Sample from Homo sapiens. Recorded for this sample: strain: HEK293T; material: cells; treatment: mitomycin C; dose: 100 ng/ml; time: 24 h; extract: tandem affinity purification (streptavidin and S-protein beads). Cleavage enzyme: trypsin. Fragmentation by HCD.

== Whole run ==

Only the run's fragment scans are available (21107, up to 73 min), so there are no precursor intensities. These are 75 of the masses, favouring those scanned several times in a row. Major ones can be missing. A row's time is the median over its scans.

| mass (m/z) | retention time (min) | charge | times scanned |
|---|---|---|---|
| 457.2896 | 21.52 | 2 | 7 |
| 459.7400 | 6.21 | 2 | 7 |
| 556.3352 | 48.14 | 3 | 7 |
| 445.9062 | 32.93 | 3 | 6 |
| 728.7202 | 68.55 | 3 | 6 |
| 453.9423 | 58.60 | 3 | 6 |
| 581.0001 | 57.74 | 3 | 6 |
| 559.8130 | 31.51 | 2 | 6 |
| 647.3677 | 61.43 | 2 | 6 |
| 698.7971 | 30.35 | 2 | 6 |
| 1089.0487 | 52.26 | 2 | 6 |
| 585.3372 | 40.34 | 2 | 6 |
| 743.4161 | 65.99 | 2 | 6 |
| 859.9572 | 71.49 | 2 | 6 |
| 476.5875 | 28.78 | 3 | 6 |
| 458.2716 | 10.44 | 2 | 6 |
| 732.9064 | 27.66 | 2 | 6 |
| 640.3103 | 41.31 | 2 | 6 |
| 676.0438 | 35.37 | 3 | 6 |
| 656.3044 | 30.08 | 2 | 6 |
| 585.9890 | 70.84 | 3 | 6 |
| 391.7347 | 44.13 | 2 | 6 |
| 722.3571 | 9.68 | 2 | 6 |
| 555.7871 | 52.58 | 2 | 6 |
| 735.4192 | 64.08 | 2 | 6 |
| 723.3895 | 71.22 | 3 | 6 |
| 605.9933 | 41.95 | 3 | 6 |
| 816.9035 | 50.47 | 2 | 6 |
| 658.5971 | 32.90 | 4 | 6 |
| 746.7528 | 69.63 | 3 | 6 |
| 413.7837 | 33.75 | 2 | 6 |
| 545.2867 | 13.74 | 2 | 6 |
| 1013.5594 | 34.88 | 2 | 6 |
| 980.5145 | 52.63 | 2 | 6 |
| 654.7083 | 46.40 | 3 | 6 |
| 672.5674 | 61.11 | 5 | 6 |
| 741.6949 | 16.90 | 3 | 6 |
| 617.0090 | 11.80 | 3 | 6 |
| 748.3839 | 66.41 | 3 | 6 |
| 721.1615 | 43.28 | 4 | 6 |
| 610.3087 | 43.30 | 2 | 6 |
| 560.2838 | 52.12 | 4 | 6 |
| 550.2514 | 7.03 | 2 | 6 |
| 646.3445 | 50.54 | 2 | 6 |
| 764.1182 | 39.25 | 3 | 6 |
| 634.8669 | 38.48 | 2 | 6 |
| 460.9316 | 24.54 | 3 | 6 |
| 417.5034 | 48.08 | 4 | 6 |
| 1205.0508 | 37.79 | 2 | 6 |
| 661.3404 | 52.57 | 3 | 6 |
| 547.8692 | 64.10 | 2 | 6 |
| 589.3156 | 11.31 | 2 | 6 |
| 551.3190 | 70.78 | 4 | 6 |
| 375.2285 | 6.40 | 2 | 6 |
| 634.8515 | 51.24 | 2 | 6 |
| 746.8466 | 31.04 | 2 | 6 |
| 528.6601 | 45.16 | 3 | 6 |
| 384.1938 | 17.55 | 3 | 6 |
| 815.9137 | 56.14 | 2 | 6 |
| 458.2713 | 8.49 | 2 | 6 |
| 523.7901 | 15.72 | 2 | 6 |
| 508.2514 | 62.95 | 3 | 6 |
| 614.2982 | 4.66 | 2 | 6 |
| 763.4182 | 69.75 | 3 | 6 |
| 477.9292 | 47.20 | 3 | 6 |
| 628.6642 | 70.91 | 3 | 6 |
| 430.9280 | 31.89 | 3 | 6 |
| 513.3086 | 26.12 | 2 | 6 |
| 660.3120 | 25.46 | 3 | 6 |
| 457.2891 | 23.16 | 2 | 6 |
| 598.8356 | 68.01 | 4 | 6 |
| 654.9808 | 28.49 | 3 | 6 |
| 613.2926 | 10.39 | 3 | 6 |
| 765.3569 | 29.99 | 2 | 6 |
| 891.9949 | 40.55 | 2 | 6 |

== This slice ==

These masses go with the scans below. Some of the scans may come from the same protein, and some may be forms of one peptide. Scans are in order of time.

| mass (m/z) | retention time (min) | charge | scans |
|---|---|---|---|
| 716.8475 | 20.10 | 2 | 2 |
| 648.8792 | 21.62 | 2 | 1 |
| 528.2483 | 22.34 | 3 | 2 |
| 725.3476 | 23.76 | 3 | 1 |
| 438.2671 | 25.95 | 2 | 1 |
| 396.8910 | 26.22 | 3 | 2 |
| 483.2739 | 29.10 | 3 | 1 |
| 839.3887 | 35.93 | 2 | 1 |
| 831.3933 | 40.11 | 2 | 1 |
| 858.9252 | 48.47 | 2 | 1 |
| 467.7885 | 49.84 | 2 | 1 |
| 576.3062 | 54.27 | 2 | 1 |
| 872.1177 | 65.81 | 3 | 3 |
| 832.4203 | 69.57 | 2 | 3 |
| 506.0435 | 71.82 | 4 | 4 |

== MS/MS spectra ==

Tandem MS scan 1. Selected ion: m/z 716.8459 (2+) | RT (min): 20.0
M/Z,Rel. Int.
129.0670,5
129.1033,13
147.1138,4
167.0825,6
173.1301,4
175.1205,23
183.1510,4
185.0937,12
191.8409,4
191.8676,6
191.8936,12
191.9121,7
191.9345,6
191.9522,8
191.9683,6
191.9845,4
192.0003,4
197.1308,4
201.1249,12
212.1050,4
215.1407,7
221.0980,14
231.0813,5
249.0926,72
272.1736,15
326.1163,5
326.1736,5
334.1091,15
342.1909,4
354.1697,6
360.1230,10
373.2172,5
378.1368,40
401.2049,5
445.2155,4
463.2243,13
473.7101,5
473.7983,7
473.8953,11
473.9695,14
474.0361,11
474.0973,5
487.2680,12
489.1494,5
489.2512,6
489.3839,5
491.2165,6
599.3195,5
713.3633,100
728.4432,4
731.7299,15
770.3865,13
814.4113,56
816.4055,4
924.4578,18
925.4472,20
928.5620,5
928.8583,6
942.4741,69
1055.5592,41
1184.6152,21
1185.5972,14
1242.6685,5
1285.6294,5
Assignment: M[Oxidation]TEIQTPENTPR
P(correct): 0.99
Protein: Structural maintenance of chromosomes protein 4 (SMC4, Q9NTJ3)
Explained peaks: y6 = 713.3633, b2 = 249.0926, y8 = 942.4741, y7 = 814.4113, y9 = 1055.5592, b3 = 378.1368, y1 = 175.1205, y10 = 1184.6152, y8-NH3 = 925.4472, y8-H2O = 924.4578, y2 = 272.1736, a2 = 221.0980, y8-NH3++ = 463.2243, y4 = 487.2680, b2-CH4SO = 185.0937, b3-H2O = 360.1230, b4 = 491.2165, y3 = 373.2172, b2-H2O = 231.0813

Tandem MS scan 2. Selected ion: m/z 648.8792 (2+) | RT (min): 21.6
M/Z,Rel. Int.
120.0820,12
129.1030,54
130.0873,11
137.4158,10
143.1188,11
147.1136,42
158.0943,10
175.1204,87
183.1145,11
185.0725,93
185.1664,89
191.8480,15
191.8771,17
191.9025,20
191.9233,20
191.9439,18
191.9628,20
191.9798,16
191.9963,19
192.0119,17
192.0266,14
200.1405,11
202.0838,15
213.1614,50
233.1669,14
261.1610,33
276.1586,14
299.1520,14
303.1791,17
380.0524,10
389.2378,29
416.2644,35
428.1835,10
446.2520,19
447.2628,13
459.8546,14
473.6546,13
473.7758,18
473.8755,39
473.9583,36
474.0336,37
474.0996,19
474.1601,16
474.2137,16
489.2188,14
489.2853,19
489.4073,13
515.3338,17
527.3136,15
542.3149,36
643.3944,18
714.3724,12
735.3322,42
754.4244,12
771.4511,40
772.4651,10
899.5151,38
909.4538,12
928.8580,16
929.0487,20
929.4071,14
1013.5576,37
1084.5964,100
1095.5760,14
Assignment: VIANQQQVLQR
P(correct): 0.99
Protein: Prostate tumor-overexpressed gene 1 protein (PTOV1, Q86YD1)
Explained peaks: y9 = 1084.5964, a2 = 185.1664, y1 = 175.1204, b2 = 213.1614, y6 = 771.4511, y7 = 899.5151, y8 = 1013.5576, y3 = 416.2644, y5 = 643.3944, y4 = 515.3338, y2 = 303.1791, y6-NH3 = 754.4244, y1-NH3 = 158.0943

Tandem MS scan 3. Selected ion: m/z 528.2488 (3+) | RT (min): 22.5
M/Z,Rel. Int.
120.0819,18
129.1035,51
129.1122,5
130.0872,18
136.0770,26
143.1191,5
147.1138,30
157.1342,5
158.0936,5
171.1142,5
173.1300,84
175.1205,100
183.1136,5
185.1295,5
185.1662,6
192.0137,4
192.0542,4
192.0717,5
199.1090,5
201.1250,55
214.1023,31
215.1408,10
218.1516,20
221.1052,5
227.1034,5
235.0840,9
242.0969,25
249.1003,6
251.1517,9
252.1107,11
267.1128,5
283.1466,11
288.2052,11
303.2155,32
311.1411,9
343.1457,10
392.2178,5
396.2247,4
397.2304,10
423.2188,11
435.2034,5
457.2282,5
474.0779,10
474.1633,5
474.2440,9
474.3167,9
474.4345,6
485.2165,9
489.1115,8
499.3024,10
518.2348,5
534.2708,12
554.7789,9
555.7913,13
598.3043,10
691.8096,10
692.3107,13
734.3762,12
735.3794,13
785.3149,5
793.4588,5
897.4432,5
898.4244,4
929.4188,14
Assignment: no confident match

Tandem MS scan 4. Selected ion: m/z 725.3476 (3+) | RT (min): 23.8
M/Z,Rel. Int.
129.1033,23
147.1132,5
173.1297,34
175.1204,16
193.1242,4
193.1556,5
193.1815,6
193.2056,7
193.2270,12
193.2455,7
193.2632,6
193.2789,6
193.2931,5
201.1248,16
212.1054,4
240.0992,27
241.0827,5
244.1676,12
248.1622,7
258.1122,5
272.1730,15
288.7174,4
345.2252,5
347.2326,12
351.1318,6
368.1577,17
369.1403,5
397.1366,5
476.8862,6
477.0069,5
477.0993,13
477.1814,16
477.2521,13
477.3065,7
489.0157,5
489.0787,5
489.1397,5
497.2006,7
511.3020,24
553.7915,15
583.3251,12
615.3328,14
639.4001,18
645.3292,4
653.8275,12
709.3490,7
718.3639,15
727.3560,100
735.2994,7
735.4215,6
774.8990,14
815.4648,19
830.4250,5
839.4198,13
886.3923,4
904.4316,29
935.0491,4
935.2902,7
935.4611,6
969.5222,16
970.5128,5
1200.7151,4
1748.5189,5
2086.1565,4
Assignment: [Gln->pyro-Glu]-QQQEELEAEHGTGDKPAAPR
P(correct): 0.99
Protein: Bystin (BYSL, Q13895)
Explained peaks: b2 = 240.0992, y5 = 511.3020, y6 = 639.4001, b3 = 368.1577, y1 = 175.1204, y10 = 969.5222, y14++ = 718.3639, y2 = 272.1730, y11++ = 553.7915, y15++ = 774.8990, y16++ = 839.4198, y13++ = 653.8275, b4 = 497.2006, y14-H2O++ = 709.3490, b3-NH3 = 351.1318, y16-H2O++ = 830.4250, y13-NH3++ = 645.3292, a2 = 212.1054

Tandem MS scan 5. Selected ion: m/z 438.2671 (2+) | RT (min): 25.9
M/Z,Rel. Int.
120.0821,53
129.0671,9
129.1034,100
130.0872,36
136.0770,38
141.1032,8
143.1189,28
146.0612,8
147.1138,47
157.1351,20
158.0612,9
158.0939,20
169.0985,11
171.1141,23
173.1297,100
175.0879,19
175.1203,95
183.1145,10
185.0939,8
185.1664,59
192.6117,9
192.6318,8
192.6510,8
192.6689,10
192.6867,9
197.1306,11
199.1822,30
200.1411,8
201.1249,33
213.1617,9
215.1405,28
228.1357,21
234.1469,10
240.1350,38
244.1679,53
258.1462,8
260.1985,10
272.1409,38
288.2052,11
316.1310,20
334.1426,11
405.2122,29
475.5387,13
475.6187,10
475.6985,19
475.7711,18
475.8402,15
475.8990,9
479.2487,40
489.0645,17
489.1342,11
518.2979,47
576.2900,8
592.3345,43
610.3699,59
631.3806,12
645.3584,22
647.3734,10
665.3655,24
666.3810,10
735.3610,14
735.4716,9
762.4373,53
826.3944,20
Assignment: IGLLSASSK
P(correct): 0.99
Protein: N-acetyltransferase ESCO2 (ESCO2, Q56NI9)
Explained peaks: y1-H2O = 129.1034, y8 = 762.4373, y1 = 147.1138, y6 = 592.3345, y5 = 479.2487, y1-NH3 = 130.0872, a2 = 143.1189, b2 = 171.1141, y2 = 234.1469

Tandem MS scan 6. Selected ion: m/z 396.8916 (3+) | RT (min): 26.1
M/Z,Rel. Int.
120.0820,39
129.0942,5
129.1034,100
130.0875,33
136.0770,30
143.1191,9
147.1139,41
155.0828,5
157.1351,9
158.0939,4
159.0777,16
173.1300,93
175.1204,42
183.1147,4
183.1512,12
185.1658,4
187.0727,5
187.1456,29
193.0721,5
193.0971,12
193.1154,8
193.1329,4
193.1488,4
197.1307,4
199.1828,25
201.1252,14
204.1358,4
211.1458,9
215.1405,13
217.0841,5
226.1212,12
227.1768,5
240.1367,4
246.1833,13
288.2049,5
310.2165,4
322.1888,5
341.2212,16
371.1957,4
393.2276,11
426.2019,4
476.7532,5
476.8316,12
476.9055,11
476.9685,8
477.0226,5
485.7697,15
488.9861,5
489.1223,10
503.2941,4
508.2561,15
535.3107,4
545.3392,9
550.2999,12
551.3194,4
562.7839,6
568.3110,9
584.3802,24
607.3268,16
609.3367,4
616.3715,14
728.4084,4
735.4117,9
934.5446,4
Assignment: SLEDKAAEVVK
P(correct): 0.99
Protein: Structural maintenance of chromosomes protein 4 (SMC4, Q9NTJ3)
Explained peaks: y1-H2O = 129.1034, y3++ = 173.1300, y1 = 147.1139, y1-NH3 = 130.0875, y9-H2O++ = 485.7697, b2 = 201.1252, y6 = 616.3715, y2 = 246.1833, y5 = 545.3392, y10++ = 551.3194, b2-H2O = 183.1147, int(AAEV) = 371.1957

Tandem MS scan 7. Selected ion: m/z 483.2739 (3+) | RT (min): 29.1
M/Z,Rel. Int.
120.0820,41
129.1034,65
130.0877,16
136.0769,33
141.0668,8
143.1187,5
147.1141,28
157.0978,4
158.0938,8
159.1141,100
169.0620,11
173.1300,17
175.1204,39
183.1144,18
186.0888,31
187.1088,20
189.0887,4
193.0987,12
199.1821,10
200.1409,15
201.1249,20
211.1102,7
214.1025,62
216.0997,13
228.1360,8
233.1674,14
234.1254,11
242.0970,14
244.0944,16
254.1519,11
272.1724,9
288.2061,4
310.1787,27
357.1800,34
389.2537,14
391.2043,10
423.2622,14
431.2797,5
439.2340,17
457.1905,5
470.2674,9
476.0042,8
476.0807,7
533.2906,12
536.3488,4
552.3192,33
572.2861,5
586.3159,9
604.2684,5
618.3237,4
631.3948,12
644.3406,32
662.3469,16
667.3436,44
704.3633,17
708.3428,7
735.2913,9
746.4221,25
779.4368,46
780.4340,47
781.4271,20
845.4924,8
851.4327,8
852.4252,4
Assignment: not identified

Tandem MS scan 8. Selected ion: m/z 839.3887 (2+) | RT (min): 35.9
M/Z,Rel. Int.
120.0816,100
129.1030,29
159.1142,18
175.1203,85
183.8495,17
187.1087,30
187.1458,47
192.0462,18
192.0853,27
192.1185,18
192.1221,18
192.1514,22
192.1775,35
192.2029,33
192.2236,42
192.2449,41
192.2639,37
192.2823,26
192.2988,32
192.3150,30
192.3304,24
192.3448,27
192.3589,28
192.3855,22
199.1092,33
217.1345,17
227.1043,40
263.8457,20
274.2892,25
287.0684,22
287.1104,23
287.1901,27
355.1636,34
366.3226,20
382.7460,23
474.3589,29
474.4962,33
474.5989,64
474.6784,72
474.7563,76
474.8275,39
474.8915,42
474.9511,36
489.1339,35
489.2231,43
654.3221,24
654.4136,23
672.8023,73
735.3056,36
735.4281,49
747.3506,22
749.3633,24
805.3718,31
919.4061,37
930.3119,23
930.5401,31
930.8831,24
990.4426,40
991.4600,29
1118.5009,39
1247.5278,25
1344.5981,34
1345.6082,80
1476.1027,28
Assignment: SVFPEQANNNEW[Oxidation]AR
P(correct): 0.70
Lower-ranked matches: anything else, probability 0.30
Protein: 26S proteasome non-ATPase regulatory subunit 3 (PSMD3, O43242), if the peptide is right
Explained peaks: immonium F = 120.0816, y1 = 175.1203, y11++ = 672.8023, y8 = 990.4426, y9 = 1118.5009, y7 = 919.4061, int(PEQ) = 355.1636, y11 = 1344.5981, b2 = 187.1087, a2 = 159.1142

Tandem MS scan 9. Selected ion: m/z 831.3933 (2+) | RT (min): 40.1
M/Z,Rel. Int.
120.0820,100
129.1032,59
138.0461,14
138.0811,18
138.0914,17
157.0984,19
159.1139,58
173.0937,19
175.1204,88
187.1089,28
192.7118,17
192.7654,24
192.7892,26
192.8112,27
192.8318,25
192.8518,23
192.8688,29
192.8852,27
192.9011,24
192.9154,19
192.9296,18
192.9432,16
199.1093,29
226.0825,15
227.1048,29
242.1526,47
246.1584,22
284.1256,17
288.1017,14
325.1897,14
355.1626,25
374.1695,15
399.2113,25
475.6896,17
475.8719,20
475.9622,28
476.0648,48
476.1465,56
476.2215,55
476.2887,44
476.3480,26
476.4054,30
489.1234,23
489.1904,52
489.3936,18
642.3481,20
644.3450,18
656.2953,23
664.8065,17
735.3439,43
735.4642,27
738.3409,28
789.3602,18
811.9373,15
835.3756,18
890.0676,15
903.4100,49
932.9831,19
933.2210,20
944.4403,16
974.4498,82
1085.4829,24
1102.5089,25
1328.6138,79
Assignment: SVFPEQANNNEWAR
P(correct): 0.99
Protein: 26S proteasome non-ATPase regulatory subunit 3 (PSMD3, O43242)
Explained peaks: immonium F = 120.0820, y1 = 175.1204, y8 = 974.4498, y11 = 1328.6138, a2 = 159.1139, y7 = 903.4100, b2 = 187.1089, y12++ = 738.3409, y9 = 1102.5089, int(PEQ) = 355.1626, y9-NH3 = 1085.4829, y11-NH3++ = 656.2953, y2 = 246.1584, y11++ = 664.8065

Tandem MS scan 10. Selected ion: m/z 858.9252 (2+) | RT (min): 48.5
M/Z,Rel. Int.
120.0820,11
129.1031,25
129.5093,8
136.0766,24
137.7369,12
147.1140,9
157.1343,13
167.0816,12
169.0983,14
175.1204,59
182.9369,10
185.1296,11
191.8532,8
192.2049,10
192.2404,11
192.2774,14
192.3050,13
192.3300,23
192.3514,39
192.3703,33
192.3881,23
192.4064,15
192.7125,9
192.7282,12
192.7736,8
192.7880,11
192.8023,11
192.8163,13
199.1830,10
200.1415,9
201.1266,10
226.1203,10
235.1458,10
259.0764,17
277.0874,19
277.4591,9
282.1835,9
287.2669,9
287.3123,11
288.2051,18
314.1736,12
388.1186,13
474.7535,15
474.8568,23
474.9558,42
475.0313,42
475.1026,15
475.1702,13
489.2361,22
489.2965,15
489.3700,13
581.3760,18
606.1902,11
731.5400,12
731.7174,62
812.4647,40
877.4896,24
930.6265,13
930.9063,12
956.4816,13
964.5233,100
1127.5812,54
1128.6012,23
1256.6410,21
Assignment: IAEM[Oxidation]EYSGANSIFLR
P(correct): 0.99
Protein: Bystin (BYSL, Q13895)
Explained peaks: y9 = 964.5233, y1 = 175.1204, y10 = 1127.5812, y8 = 877.4896, immonium Y = 136.0766, y11 = 1256.6410, y2 = 288.2051, a2 = 157.1343, b3 = 314.1736, immonium F = 120.0820, b2 = 185.1296

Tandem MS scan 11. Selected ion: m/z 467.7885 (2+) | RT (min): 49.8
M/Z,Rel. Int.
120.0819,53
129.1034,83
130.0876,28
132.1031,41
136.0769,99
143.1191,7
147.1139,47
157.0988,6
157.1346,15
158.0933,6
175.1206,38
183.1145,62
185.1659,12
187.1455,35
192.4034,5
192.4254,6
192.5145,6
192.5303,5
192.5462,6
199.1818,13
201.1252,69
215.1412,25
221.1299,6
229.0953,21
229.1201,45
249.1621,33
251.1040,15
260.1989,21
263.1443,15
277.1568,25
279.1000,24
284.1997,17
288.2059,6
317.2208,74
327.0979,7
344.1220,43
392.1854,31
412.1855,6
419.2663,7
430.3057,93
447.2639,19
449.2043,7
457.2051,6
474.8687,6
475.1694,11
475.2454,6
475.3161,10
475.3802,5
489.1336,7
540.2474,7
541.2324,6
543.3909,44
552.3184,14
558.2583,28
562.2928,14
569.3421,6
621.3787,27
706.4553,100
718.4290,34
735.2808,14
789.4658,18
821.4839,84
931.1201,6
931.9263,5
Assignment: LDYILGLK
P(correct): 0.99
Protein: Small ribosomal subunit protein uS4 (RPS9, P46781)
Explained peaks: y6 = 706.4553, immonium Y = 136.0769, y4 = 430.3057, y7 = 821.4839, y1-H2O = 129.1034, y3 = 317.2208, a2 = 201.1252, y1 = 147.1139, b2 = 229.1201, y5 = 543.3909, int(YI-CO) = 249.1621, b3 = 392.1854, y1-NH3 = 130.0876, int(YI) = 277.1568, int(DY) = 279.1000, y2 = 260.1989, int(YILG) = 447.2639, int(ILG) = 284.1997, int(DY-CO) = 251.1040

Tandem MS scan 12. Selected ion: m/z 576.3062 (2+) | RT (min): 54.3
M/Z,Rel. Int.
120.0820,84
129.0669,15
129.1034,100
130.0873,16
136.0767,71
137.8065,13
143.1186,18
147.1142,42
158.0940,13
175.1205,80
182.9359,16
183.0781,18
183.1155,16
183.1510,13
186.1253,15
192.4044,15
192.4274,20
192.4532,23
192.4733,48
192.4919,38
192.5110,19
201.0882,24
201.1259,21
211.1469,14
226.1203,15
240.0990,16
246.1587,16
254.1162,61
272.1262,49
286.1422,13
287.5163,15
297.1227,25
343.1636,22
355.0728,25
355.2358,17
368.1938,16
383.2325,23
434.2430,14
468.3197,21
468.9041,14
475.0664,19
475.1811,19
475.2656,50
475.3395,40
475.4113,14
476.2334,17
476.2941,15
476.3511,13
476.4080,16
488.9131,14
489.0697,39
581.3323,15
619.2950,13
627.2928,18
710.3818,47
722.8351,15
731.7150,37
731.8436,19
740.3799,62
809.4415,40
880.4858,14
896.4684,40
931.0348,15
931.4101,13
Assignment: [Acetyl]-ASAAVESFVTK
P(correct): 0.99
Protein: DNA-binding protein SMUBP-2 (IGHMBP2, P38935)
Explained peaks: y1-H2O = 129.1034, immonium F = 120.0820, b3-H2O = 254.1162, b3 = 272.1262, y6 = 710.3818, y1 = 147.1142, y7 = 809.4415, b2 = 201.0882, b4 = 343.1636, b2-H2O = 183.0781, y1-NH3 = 130.0873, y5 = 581.3323, y4-H2O = 476.2941, y8 = 880.4858

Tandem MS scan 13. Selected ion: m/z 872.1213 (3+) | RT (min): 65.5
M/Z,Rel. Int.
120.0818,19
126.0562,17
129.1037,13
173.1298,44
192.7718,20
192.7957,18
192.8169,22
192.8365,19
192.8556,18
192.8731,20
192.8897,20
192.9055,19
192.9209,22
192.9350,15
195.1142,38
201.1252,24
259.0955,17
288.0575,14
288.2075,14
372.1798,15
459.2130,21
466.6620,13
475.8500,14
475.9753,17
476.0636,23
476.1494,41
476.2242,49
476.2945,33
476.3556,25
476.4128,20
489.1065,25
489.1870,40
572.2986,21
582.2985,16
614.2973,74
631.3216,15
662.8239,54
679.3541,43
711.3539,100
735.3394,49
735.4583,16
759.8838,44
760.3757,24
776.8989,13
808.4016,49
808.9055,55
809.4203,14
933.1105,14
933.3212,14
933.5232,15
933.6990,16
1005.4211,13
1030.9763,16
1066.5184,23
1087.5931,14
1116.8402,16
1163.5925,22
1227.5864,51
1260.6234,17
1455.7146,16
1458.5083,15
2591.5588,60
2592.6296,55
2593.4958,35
Assignment: SLEEILNSIPPPPPPAM[Oxidation]TNEAGAPR
P(correct): 0.90
Protein: Structural maintenance of chromosomes protein 4 (SMC4, Q9NTJ3)
Explained peaks: y14++ = 711.3539, y12++ = 614.2973, y16++ iso1 = 808.9055, y13++ = 662.8239, y12 = 1227.5864, y16++ = 808.4016, a2 = 173.1298, y15++ = 759.8838, y14-CH4SO++ = 679.3541, b2 = 201.1252, y12-CH4SO = 1163.5925, b4 = 459.2130, b5 = 572.2986, y6-H2O = 582.2985, int(LEE) = 372.1798

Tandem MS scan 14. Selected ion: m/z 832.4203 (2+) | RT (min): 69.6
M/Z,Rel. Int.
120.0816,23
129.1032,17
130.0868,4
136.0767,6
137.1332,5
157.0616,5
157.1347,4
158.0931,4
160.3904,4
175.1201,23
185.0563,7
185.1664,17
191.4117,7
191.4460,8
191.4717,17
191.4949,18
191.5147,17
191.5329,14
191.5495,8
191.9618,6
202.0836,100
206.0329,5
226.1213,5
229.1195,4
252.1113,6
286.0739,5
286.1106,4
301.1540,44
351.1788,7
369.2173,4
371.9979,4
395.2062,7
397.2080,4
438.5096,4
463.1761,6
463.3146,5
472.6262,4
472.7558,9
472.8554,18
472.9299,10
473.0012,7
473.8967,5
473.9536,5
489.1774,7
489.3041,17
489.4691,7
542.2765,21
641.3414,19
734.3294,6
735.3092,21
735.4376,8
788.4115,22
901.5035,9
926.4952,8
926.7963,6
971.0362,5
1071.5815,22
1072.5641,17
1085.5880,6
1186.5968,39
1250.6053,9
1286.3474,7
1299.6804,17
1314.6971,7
Assignment: SNVIDSM[Oxidation]LFVFGYR
P(correct): 0.99
Protein: Structural maintenance of chromosomes protein 4 (SMC4, Q9NTJ3)
Explained peaks: b2 = 202.0836, b3 = 301.1540, y10-CH4SO = 1186.5968, y1 = 175.1201, immonium F = 120.0816, y6 = 788.4115, y4 = 542.2765, y5 = 641.3414, y11-CH4SO = 1299.6804, y10 = 1250.6053, y7 = 901.5035, y3 = 395.2062, b2-NH3 = 185.0563, immonium Y = 136.0767, y1-NH3 = 158.0931, b4-NH3 = 397.2080

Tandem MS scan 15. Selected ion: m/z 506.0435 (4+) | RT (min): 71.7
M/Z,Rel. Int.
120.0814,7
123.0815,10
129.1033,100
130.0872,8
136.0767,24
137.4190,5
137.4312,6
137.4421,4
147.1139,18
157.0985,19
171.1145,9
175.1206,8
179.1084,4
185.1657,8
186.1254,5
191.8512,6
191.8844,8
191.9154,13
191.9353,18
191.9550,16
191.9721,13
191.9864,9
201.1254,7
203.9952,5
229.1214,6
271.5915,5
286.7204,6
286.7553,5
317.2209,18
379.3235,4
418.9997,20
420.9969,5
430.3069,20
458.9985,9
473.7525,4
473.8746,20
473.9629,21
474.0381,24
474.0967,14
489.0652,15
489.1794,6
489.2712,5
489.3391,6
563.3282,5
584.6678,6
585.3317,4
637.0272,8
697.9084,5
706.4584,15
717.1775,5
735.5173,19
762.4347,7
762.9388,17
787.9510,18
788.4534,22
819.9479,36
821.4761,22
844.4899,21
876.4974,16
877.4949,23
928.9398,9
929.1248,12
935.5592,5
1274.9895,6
Compared with scan 11, the neutral mass is about 1086.58 Da heavier. The peaks in common include scan 11's y1, y3, y4, y6 and y7.
Assignment: IGVLDEGKM[Oxidation]KLDYILGLK
P(correct): 0.99
Protein: Small ribosomal subunit protein uS4 (RPS9, P46781)
Explained peaks: y1-H2O = 129.1033, y14++ = 819.9479, immonium Y = 136.0767, y7 = 821.4761, y14-CH4SO++ iso1 = 788.4534, y15-CH4SO++ = 844.4899, y4 = 430.3069, y1 = 147.1139, y14-CH4SO++ = 787.9510, y3 = 317.2209, y15++ = 876.4974, y6 = 706.4584, b2 = 171.1145, y1-NH3 = 130.0872, y13++ = 762.4347, y15+++ = 584.6678, y12++ = 697.9084

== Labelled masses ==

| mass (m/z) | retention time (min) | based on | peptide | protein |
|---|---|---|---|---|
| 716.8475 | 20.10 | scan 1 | M[Oxidation]TEIQTPENTPR | SMC4 |
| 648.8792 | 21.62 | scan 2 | VIANQQQVLQR | PTOV1 |
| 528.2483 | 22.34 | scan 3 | unknown | - |
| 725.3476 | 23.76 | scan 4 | [Gln->pyro-Glu]-QQQEELEAEHGTGDKPAAPR | BYSL |
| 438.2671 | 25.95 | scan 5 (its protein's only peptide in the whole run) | IGLLSASSK | ESCO2 (rests on one peptide) |
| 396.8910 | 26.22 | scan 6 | SLEDKAAEVVK | SMC4 |
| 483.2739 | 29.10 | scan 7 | unknown | - |
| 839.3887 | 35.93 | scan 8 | SVFPEQANNNEW[Oxidation]AR (uncertain) | PSMD3, if the peptide is right |
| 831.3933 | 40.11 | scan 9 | SVFPEQANNNEWAR | PSMD3 |
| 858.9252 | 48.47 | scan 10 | IAEM[Oxidation]EYSGANSIFLR | BYSL |
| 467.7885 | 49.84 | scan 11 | LDYILGLK | RPS9 |
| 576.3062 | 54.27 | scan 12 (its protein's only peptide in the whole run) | [Acetyl]-ASAAVESFVTK | IGHMBP2 (rests on one peptide) |
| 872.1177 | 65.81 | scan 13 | SLEEILNSIPPPPPPAM[Oxidation]TNEAGAPR | SMC4 |
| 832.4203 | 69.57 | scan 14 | SNVIDSM[Oxidation]LFVFGYR | SMC4 |
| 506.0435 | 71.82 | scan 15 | IGVLDEGKM[Oxidation]KLDYILGLK | RPS9 |

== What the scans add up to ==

- Scans 1, 6, 13 and 14: 4 peptides of Structural maintenance of chromosomes protein 4 (SMC4, Q9NTJ3). These scans cover residues 57-81, 120-133, 681-692 and 964-974 of its 1288 residues.
- Scans 4 and 10: 2 peptides of Bystin (BYSL, Q13895). These scans cover residues 64-83 and 329-343 of its 437 residues.
- Scans 11 and 15: 2 peptides of Small ribosomal subunit protein uS4 (RPS9, P46781). These scans cover residues 84-101 of its 194 residues.